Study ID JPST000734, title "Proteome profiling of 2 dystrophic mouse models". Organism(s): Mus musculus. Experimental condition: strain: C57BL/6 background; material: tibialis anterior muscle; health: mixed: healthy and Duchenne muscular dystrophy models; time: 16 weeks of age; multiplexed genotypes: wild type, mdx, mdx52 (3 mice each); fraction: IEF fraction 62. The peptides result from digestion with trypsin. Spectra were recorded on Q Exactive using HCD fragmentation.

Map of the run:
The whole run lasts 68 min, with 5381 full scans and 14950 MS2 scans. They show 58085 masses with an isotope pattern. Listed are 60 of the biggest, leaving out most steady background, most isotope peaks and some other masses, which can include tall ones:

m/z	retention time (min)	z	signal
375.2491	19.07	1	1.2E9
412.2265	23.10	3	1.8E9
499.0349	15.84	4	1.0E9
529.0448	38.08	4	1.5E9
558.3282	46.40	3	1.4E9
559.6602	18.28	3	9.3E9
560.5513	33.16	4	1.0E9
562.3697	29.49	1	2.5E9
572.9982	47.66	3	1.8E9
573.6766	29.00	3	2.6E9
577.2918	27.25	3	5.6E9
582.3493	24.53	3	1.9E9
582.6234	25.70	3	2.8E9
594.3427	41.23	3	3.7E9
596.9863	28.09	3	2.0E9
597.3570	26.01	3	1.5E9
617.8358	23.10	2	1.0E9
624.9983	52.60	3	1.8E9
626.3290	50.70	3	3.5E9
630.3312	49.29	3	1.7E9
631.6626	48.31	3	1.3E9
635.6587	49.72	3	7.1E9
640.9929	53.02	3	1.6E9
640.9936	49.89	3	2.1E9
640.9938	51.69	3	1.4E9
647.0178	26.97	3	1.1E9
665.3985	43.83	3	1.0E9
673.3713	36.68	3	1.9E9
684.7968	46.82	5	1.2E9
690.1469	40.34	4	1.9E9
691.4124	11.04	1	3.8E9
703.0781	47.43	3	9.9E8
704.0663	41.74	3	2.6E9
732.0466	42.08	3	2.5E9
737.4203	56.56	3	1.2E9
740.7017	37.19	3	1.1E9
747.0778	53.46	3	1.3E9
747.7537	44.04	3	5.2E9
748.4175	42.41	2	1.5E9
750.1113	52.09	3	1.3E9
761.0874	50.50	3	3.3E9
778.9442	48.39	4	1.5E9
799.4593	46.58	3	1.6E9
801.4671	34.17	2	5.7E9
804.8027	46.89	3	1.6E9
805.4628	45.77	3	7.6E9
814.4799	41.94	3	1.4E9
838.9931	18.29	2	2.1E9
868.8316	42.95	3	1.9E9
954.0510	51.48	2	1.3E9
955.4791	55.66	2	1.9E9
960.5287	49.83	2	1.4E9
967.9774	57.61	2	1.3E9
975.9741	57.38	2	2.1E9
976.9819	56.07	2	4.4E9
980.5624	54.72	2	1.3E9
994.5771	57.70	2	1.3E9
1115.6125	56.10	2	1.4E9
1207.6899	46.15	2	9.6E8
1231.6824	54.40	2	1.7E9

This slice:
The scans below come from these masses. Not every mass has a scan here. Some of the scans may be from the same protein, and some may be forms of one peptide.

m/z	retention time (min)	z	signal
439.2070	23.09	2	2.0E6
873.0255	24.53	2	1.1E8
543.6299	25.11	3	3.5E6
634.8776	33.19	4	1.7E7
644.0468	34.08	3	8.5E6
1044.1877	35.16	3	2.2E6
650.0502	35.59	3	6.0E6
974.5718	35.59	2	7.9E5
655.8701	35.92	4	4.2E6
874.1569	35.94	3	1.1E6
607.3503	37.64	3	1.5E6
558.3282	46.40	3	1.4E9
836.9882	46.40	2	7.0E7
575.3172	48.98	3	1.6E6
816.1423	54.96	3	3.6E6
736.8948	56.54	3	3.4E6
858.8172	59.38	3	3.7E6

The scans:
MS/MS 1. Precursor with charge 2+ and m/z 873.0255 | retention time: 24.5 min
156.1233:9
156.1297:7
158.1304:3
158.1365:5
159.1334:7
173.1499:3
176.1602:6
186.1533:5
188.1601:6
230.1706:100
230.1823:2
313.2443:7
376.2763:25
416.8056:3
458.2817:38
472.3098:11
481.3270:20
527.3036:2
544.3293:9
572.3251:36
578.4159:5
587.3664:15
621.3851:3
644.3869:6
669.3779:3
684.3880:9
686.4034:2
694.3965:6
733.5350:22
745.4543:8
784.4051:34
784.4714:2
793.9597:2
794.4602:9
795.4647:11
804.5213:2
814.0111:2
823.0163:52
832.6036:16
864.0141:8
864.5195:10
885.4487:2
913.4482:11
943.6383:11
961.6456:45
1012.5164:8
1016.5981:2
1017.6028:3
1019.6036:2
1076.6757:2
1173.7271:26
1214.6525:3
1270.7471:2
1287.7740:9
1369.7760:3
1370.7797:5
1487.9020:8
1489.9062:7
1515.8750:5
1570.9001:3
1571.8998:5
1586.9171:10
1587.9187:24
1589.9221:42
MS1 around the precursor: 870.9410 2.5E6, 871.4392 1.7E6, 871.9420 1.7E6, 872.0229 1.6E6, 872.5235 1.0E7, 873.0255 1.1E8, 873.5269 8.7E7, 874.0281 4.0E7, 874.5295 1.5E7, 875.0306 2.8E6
Top candidate: [+229.1629]-K[+100.0160]NPDEVK[+229.1629]K[+229.1629], 0.90
Protein: Parvalbumin alpha (Pvalb, P32848)
Marked peaks:
whole tag 230.1706
y1+ 376.2763
b1+ 458.2817
y4++ 481.3270
a2+ 544.3293
b2+ 572.3251
y6++ 587.3664
y7++ 644.3869
b3+ 669.3779
y2+ 733.5350
b4+ 784.4051
y3+ 832.6036
p-H2O++ 864.0141
p-NH3++ 864.5195
a5+ 885.4487
b5+ 913.4482
y4-H2O+ 943.6383
y4+ 961.6456
b6+ 1012.5164
y5+ 1076.6757
y6+ 1173.7271
y7-NH3+ 1270.7471
y7+ 1287.7740
b7+ 1369.7760

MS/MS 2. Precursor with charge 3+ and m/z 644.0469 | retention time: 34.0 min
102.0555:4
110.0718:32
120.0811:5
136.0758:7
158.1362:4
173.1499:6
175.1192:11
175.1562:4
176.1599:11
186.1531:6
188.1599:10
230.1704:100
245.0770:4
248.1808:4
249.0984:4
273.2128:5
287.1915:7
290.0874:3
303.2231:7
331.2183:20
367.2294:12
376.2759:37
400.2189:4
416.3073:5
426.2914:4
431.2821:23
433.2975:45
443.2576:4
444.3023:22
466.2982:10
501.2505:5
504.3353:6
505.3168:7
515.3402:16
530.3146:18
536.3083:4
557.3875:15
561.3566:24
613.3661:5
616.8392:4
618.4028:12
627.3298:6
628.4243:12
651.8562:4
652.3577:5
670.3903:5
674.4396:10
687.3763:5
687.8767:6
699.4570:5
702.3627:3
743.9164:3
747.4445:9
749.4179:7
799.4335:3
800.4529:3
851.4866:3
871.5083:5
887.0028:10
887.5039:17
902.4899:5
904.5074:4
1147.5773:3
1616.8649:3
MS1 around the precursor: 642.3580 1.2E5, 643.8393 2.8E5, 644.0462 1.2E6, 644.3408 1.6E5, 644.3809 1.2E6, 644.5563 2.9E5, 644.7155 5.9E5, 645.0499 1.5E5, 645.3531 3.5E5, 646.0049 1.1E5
Top candidate: [+229.1629]-TLLAAGDK[+229.1629]D[-18.0106]GDGK[+229.1629], 0.50 or [+229.1629]-TLLAAGDK[+229.1629]DGD[-18.0106]GK[+229.1629], 0.40
The peaks do not settle the modification site.
Protein: Parvalbumin alpha (Pvalb, P32848)
Marked peaks (first sequence):
whole tag 230.1704
a1+ 303.2231
b1+ 331.2183
y1+ 376.2759
a2+ 416.3073
b2-H2O+ 426.2914
y2+ 433.2975
b2+ 444.3023
y6++ 530.3146
b3+ 557.3875
int. GDK[+229.1629]D[-18.0106] 627.3298
b4+ 628.4243
y9++ 651.8562
y9++ iso1 652.3577
y10++ 687.3763
y10++ iso1 687.8767
b5+ 699.4570
y5+ 702.3627
y11++ 743.9164
b11++ 749.4179
y12++ 800.4529
b7+ 871.5083

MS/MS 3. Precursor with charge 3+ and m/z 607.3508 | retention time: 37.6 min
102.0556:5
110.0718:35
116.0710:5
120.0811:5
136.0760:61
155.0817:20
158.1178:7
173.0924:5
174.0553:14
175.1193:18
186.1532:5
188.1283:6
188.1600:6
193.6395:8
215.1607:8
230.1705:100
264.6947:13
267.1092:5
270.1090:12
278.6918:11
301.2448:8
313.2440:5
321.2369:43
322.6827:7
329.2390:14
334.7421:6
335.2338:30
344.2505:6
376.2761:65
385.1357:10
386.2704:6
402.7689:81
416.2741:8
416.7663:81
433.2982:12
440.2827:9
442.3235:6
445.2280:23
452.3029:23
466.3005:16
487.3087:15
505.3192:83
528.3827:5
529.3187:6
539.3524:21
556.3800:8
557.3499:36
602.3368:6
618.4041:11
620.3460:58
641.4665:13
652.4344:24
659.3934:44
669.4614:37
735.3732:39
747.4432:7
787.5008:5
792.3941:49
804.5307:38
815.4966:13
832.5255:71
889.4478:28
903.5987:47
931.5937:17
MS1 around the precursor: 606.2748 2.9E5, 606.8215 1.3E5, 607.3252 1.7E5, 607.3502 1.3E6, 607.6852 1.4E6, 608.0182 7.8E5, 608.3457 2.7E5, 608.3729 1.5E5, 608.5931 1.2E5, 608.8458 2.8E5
Top candidate: [+229.1629]-RAVLYVPGN[+0.9840]DEK[+229.1629], 0.99
Protein: Citramalyl-CoA lyase, mitochondrial (Clybl, Q8R4N0)
Marked peaks:
imm(E) 102.0556
imm(Y) 136.0760
int. PG 155.0817
b1++ 193.6395
whole tag 230.1705
int. PGN[+0.9840] 270.1090
b3++ 278.6918
b4++ 335.2338
y1+ 376.2761
int. PGN[+0.9840]D 385.1357
b1+ 386.2704
b5++ 416.7663
b2-NH3+ 440.2827
y6++ 445.2280
b6++ 466.3005
y2-H2O+ 487.3087
y2+ 505.3192
a3+ 528.3827
b3-NH3+ 539.3524
b3+ 556.3800
y3-H2O+ 602.3368
y3+ 620.3460
a4+ 641.4665
b4-NH3+ 652.4344
b4+ 669.4614
y4+ 735.3732
y5+ 792.3941
a5+ 804.5307
b5-NH3+ 815.4966
b5+ 832.5255
y6+ 889.4478
a6+ 903.5987
b6+ 931.5937

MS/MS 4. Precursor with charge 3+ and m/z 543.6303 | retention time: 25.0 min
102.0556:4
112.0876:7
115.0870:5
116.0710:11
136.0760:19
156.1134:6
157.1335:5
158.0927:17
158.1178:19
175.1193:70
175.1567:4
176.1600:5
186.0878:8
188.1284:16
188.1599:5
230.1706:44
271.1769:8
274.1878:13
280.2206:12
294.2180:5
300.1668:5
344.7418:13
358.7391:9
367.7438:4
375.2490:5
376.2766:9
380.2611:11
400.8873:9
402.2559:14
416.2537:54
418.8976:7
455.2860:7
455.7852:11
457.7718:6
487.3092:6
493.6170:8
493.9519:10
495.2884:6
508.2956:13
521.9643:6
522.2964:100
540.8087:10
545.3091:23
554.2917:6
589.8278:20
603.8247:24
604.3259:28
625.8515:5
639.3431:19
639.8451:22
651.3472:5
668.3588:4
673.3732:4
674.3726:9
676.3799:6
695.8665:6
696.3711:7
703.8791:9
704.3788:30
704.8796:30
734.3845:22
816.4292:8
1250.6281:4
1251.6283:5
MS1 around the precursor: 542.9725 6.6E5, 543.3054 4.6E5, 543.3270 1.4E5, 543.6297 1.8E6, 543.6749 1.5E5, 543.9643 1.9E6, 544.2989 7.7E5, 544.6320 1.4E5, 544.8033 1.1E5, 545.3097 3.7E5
Top candidate: [+229.1629]-K[+229.1629]EDM[+15.9949]EYALR, 0.99
Protein: Serine/arginine-rich splicing factor 9 (Srsf9, Q9D0B0)
Marked peaks:
imm(E) 102.0556
imm(R-NH3) 112.0876
imm(Y) 136.0760
y1-NH3+ 158.0927
y1+ 175.1193
whole tag 230.1706
y2-NH3+ 271.1769
b1++ 294.2180
b2++ 358.7391
b3++ 416.2537
p-CH4SO+++ 522.2964
b5++ 554.2917
y5+ 651.3472
y6-CH4SO+ 734.3845

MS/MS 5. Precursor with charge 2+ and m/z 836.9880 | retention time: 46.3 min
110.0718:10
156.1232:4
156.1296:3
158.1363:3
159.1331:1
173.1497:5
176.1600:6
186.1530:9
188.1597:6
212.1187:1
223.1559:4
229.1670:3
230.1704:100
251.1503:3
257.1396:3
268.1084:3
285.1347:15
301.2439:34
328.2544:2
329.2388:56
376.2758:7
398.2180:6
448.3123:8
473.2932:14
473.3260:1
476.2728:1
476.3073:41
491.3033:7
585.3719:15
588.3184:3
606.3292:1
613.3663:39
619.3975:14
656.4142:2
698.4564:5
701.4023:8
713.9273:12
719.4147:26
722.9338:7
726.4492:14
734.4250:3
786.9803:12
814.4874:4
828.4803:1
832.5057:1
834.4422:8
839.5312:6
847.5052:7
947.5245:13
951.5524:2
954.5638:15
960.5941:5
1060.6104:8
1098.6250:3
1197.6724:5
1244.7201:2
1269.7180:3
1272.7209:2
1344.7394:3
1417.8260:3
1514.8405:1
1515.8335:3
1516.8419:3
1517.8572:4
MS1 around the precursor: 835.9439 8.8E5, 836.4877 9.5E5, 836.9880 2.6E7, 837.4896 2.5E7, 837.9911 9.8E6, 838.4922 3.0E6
Top candidate: [+229.1629]-VFHILDK[+100.0160]DK[+229.1629], 0.90
Protein: Parvalbumin alpha (Pvalb, P32848)
Marked peaks:
imm(H) 110.0718
int. HI-CO 223.1559
whole tag 230.1704
int. HI 251.1503
int. FH-CO 257.1396
int. FH 285.1347
a1+ 301.2439
b1+ 329.2388
y1+ 376.2758
int. FHI 398.2180
a2+ 448.3123
y2-H2O+ 473.2932
b2+ 476.3073
y2+ 491.3033
a3+ 585.3719
b3+ 613.3663
a4+ 698.4564
y3-H2O+ 701.4023
y3+ 719.4147
b4+ 726.4492
p-NH3++ 828.4803
y4+ 834.4422
b5+ 839.5312
y5+ 947.5245
b6+ 954.5638
y6+ 1060.6104
y7+ 1197.6724
y8+ 1344.7394

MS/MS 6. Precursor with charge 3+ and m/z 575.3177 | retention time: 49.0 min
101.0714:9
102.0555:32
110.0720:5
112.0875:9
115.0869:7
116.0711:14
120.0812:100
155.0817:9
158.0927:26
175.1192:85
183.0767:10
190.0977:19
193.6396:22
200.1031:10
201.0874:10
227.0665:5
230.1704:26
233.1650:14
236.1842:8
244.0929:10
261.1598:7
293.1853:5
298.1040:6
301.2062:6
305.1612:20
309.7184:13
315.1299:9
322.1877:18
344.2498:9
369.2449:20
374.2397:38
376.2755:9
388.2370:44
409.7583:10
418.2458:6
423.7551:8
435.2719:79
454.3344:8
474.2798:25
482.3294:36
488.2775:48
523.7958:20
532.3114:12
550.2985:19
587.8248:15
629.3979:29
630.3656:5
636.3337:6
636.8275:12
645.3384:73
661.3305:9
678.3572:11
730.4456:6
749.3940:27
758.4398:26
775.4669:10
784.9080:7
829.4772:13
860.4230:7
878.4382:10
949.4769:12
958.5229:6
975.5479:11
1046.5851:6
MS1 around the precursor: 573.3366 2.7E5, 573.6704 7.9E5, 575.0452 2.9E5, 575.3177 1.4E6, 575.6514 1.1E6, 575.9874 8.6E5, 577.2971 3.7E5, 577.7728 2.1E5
Top candidate: [+229.1629]-RLFEAEAQDLFR, 0.99
Protein: EH domain-containing protein 4 (Ehd4, Q9EQP2)
Marked peaks:
imm(Q) 101.0714
imm(E) 102.0555
imm(R-NH3) 112.0875
imm(F) 120.0812
y1-NH3+ 158.0927
y1+ 175.1192
int. EA-H2O 183.0767
b1++ 193.6396
int. AQ 200.1031
int. EA 201.0874
whole tag 230.1704
int. LF-CO 233.1650
int. QD 244.0929
int. LF 261.1598
y2-NH3+ 305.1612
int. AQD 315.1299
y2+ 322.1877
b4++ 388.2370
y3-NH3+ 418.2458
b5++ 423.7551
y3+ 435.2719
b2-NH3+ 482.3294
b6++ 488.2775
b7++ 523.7958
y4+ 550.2985
b8++ 587.8248
b3-NH3+ 629.3979
b9-H2O++ 636.3337
b9-NH3++ 636.8275
b9++ 645.3384
y5-NH3+ 661.3305
y5+ 678.3572
y6+ 749.3940
b4-NH3+ 758.4398
b4+ 775.4669
b5-NH3+ 829.4772
y7-H2O+ 860.4230
y7+ 878.4382
y8+ 949.4769
b6-NH3+ 958.5229
b6+ 975.5479
b7+ 1046.5851

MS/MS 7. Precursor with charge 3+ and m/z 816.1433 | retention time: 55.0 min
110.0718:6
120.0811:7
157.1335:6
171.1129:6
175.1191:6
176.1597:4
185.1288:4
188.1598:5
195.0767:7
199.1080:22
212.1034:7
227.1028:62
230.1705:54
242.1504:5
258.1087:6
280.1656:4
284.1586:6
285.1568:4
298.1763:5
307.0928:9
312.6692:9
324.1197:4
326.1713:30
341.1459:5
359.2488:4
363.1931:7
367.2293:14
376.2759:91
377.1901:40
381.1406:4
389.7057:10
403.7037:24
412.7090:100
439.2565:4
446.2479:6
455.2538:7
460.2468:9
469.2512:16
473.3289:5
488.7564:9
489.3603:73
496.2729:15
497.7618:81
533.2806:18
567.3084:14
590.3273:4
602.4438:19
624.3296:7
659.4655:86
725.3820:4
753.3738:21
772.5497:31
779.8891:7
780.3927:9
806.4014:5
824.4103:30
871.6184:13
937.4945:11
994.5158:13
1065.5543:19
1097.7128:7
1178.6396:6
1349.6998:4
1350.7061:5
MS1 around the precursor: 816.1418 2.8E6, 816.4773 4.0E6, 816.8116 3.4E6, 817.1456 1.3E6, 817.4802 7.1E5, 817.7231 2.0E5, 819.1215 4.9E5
Top candidate: [+229.1629]-HEAGEALGAIGNPEVLGLLK[+229.1629], 0.99
Protein: Deoxyhypusine hydroxylase (Dohh, Q99LN9)
Marked peaks:
imm(H) 110.0718
int. AL-CO 157.1335
int. LG 171.1129
int. AL 185.1288
int. PE-CO 199.1080
int. NP 212.1034
int. PE 227.1028
whole tag 230.1705
int. ALG 242.1504
int. EAG 258.1087
b3++ 284.1586
int. IGN 285.1568
b4++ 312.6692
int. PEV 326.1713
int. NPE 341.1459
y1-NH3+ 359.2488
b1+ 367.2293
y1+ 376.2759
b5++ 377.1901
b6-H2O++ 403.7037
b6++ 412.7090
int. PEVL 439.2565
b7-H2O++ 460.2468
b7++ 469.2512
b8-H2O++ 488.7564
y2+ 489.3603
b2+ 496.2729
b8++ 497.7618
b9++ 533.2806
b3+ 567.3084
y3+ 602.4438
b4+ 624.3296
y4+ 659.4655
a5+ 725.3820
b5+ 753.3738
y5+ 772.5497
b14-NH3++ 779.8891
b14-NH3++ iso1 780.3927
b6-H2O+ 806.4014
b6+ 824.4103
y6+ 871.6184
b7+ 937.4945
b8+ 994.5158
b9+ 1065.5543
y8+ 1097.7128
b10+ 1178.6396
b12+ 1349.6998
b12+ iso1 1350.7061

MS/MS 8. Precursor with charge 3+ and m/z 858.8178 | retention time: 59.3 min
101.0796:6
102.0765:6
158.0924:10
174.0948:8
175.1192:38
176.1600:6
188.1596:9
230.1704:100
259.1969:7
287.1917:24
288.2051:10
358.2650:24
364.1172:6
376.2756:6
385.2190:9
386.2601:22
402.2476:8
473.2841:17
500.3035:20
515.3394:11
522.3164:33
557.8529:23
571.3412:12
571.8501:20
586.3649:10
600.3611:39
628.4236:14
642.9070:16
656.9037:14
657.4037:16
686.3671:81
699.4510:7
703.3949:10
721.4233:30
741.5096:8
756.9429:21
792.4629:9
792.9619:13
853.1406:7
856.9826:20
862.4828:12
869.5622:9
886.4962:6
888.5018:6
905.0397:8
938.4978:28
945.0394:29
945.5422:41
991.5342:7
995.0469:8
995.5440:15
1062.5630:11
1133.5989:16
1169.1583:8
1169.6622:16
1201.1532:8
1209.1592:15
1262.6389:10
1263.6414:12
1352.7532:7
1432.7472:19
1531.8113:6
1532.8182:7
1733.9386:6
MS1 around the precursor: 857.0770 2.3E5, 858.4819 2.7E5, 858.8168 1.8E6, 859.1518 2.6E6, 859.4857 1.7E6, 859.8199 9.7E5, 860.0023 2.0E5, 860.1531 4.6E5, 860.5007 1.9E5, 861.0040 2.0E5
Top candidate: [+229.1629]-GVNADK[+229.1629]VGIEAAEM[+31.9898]LLANLR, 0.90
Protein: RNA 3'-terminal phosphate cyclase (RtcA, Q9D7H3)
Marked peaks:
y1-NH3+ 158.0924
y1+ 175.1192
whole tag 230.1704
a1+ 259.1969
b1+ 287.1917
y2+ 288.2051
a2+ 358.2650
int. AEM[+31.9898] 364.1172
y3-NH3+ 385.2190
b2+ 386.2601
y3+ 402.2476
y4+ 473.2841
b3+ 500.3035
b6++ 522.3164
b4+ 571.3412
b7++ 571.8501
y5+ 586.3649
b8++ 600.3611
b9++ 656.9037
b9++ iso1 657.4037
b5+ 686.3671
y6+ 699.4510
b10++ 721.4233
b11++ 756.9429
b12++ 792.4629
b12++ iso1 792.9619
p-NH3+++ 853.1406
b13++ 856.9826
y7+ 862.4828
b14++ 938.4978
y15++ 945.0394
y15++ iso1 945.5422
b15++ 995.0469
b15++ iso1 995.5440
y9+ 1062.5630
y10+ 1133.5989
y11+ 1262.6389
y11+ iso1 1263.6414
y13+ 1432.7472
y14+ 1531.8113
y14+ iso1 1532.8182

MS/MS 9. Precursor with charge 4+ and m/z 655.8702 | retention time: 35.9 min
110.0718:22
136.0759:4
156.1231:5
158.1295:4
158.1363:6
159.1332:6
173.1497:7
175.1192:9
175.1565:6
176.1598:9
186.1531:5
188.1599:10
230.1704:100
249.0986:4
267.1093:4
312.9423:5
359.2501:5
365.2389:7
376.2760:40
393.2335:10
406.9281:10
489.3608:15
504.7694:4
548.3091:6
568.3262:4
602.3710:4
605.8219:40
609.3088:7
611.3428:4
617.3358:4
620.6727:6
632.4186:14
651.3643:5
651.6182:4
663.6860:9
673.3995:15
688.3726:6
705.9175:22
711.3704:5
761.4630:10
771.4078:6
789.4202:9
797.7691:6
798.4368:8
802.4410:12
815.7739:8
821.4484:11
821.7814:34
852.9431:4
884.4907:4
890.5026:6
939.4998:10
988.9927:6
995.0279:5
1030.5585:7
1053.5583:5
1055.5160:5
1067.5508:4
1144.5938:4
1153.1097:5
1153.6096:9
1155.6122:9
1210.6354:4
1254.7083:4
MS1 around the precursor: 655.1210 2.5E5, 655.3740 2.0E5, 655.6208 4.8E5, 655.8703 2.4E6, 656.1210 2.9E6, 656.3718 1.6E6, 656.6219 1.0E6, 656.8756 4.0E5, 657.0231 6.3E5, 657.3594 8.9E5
Top candidate: [+229.1629]-YSEK[+229.1629]EDK[+229.1629]YEEE[+14.0157]IK[+229.1629], 0.90
Protein: Tropomyosin alpha-4 chain (Tpm4, Q6IRU2)
Marked peaks:
imm(Y) 136.0759
whole tag 230.1704
y1-NH3+ 359.2501
a1+ 365.2389
y1+ 376.2760
b1+ 393.2335
y2+ 489.3608
b5++ 548.3091
b6++ 605.8219
b3+ 609.3088
b9+++ 620.6727
y3+ 632.4186
p-H2O++++ 651.3643
p-NH3++++ 651.6182
b10+++ 663.6860
y7++ 705.9175
b11+++ 711.3704
y4+ 761.4630
y5+ 890.5026
b10++ 995.0279
y6+ 1053.5583
b6+ 1210.6354

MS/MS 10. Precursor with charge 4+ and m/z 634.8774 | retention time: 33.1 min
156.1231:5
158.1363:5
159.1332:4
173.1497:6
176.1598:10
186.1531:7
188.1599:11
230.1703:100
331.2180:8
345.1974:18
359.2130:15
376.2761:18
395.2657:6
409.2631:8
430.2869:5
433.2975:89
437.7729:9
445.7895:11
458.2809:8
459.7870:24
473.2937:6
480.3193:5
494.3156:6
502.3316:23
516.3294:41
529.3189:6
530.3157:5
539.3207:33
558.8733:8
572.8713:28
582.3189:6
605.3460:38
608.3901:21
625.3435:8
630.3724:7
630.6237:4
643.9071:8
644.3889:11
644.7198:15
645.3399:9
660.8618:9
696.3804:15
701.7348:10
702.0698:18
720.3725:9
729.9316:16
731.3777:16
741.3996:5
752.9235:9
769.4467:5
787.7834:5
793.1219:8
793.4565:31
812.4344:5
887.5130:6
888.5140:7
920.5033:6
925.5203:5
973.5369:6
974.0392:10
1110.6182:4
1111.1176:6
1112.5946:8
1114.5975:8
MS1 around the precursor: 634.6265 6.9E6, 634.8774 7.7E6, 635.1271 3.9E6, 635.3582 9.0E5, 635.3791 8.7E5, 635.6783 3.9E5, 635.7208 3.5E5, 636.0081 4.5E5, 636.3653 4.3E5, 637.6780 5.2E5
Top candidate: [+229.1629]-ETK[+229.1629]TLLAAGDK[+229.1629]DGDGK[+229.1629] isolated at M+1, 0.99
Protein: Parvalbumin alpha (Pvalb, P32848)
Marked peaks:
whole tag 230.1703
a1+ 331.2180
b1+ 359.2130
y1+ 376.2761
b3++ 409.2631
y2+ 433.2975
b4++ 459.7870
int. DK[+229.1629] 473.2937
b5++ 516.3294
y3-H2O+ 530.3157
y6++ 539.3207
b6++ 572.8713
y4+ 605.3460
b7++ 608.3901
y8++ 625.3435
p-NH3++++ 630.3724
p-NH3++++ iso1 630.6237
b8++ 643.9071
b12+++ 644.3889
b12+++ iso1 644.7198
int. GDK[+229.1629]D 645.3399
y9++ 660.8618
y10++ 696.3804
b14+++ 701.7348
b14+++ iso1 702.0698
y5+ 720.3725
b10++ 729.9316
y11++ 752.9235

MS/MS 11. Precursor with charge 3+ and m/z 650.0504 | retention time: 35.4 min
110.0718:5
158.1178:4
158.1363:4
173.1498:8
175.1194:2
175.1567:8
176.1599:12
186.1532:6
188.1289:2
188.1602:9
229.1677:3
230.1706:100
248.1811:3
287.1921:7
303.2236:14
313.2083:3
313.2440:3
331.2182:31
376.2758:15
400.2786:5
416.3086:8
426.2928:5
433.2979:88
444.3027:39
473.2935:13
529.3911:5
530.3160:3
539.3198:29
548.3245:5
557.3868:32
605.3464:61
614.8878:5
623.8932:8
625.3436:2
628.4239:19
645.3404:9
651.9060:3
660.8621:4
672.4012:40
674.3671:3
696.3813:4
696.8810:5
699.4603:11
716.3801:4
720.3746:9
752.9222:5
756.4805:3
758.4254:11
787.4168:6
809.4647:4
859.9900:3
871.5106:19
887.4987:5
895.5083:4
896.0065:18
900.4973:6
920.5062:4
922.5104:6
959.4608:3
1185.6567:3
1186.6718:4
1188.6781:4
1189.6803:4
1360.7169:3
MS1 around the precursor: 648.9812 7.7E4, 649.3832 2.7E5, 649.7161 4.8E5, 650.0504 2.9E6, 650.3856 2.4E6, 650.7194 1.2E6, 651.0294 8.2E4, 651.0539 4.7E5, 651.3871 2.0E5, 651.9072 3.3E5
Top candidate: [+229.1629]-TLLAAGDK[+229.1629]DGDGK[+229.1629], 0.99
Protein: Parvalbumin alpha (Pvalb, P32848)
Marked peaks:
whole tag 230.1706
a1+ 303.2236
b1+ 331.2182
y1+ 376.2758
a2+ 416.3086
b2-H2O+ 426.2928
y2+ 433.2979
b2+ 444.3027
int. DK[+229.1629] 473.2935
a3+ 529.3911
y3-H2O+ 530.3160
y6++ 539.3198
y3+ 548.3245
b3+ 557.3868
y4+ 605.3464
b8++ 614.8878
y8++ 625.3436
b4+ 628.4239
int. GDK[+229.1629]D 645.3404
y9++ 660.8621
b9++ 672.4012
y10++ 696.3813
y10++ iso1 696.8810
b5+ 699.4603
y5+ 720.3746
y11++ 752.9222
b6+ 756.4805
b11++ 758.4254
y12++ 809.4647
b7+ 871.5106

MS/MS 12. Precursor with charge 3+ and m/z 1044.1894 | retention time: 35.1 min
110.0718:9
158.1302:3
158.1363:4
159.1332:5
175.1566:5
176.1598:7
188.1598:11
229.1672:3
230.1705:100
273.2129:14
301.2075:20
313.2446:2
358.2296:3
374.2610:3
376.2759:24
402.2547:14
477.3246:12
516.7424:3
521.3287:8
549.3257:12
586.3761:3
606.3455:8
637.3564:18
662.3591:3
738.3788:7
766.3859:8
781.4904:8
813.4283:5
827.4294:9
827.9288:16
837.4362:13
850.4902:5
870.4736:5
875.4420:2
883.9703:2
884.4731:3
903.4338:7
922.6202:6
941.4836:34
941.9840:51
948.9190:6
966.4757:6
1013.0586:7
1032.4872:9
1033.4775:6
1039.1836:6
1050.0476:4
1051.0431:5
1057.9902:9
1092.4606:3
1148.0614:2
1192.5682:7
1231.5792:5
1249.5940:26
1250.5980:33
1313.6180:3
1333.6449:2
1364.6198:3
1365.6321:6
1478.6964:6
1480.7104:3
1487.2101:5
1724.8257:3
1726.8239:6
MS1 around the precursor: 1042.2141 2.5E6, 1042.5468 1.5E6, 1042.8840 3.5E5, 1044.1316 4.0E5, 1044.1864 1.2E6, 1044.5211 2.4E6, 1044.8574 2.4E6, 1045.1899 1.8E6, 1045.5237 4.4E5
Top candidate: [+229.1629]-ATFGC[+57.0215]HETYK[+229.1629]LDGPEEAEC[+57.0215]TK[+229.1629], 0.99
Protein: Beta-2-glycoprotein 1 (Apoh, Q01339)
Marked peaks:
imm(H) 110.0718
whole tag 230.1705
a1+ 273.2129
b1+ 301.2075
a2+ 374.2610
y1+ 376.2759
b2+ 402.2547
y2+ 477.3246
b7++ 516.7424
a3+ 521.3287
b3+ 549.3257
int. K[+229.1629]LD 586.3761
b4+ 606.3455
y3+ 637.3564
a5+ 738.3788
b5+ 766.3859
b10++ 827.4294
b10++ iso1 827.9288
y5+ 837.4362
a6+ 875.4420
b11++ 883.9703
b11++ iso1 884.4731
b6+ 903.4338
b12++ 941.4836
b12++ iso1 941.9840
y6+ 966.4757
b7+ 1032.4872
y14++ 1050.0476
y8+ 1192.5682
y9-H2O+ 1231.5792
y9+ 1249.5940
y9+ iso1 1250.5980
y10+ 1364.6198

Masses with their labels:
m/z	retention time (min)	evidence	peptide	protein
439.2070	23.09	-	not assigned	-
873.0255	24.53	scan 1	[+229.1629]-K[+100.0160]NPDEVK[+229.1629]K[+229.1629]	Pvalb
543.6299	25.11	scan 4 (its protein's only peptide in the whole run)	[+229.1629]-K[+229.1629]EDM[+15.9949]EYALR	Srsf9 (rests on one peptide)
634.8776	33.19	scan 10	[+229.1629]-ETK[+229.1629]TLLAAGDK[+229.1629]DGDGK[+229.1629] isolated at M+1	Pvalb
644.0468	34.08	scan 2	[+229.1629]-TLLAAGDK[+229.1629]D[-18.0106]GDGK[+229.1629] (site uncertain)	Pvalb
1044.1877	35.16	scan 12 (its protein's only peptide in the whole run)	[+229.1629]-ATFGC[+57.0215]HETYK[+229.1629]LDGPEEAEC[+57.0215]TK[+229.1629]	Apoh (rests on one peptide)
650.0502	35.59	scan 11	[+229.1629]-TLLAAGDK[+229.1629]DGDGK[+229.1629]	Pvalb
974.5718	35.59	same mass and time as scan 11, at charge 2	[+229.1629]-TLLAAGDK[+229.1629]DGDGK[+229.1629]	Pvalb
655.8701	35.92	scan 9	[+229.1629]-YSEK[+229.1629]EDK[+229.1629]YEEE[+14.0157]IK[+229.1629]	Tpm4
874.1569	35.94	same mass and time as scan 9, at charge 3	[+229.1629]-YSEK[+229.1629]EDK[+229.1629]YEEE[+14.0157]IK[+229.1629]	Tpm4
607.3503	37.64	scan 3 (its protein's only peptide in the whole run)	[+229.1629]-RAVLYVPGN[+0.9840]DEK[+229.1629]	Clybl (rests on one peptide)
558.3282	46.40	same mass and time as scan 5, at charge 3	[+229.1629]-VFHILDK[+100.0160]DK[+229.1629]	Pvalb
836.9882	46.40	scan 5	[+229.1629]-VFHILDK[+100.0160]DK[+229.1629]	Pvalb
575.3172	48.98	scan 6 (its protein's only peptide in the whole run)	[+229.1629]-RLFEAEAQDLFR	Ehd4 (rests on one peptide)
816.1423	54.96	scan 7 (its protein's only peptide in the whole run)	[+229.1629]-HEAGEALGAIGNPEVLGLLK[+229.1629]	Dohh (rests on one peptide)
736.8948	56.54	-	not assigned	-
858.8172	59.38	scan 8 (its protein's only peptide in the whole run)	[+229.1629]-GVNADK[+229.1629]VGIEAAEM[+31.9898]LLANLR	RtcA (rests on one peptide)

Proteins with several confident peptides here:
- Scans 1, 2, 5, 10 and 11: 4 peptides of Parvalbumin alpha (Pvalb, P32848). These scans cover residues 39-55 and 82-97 of its 110 residues.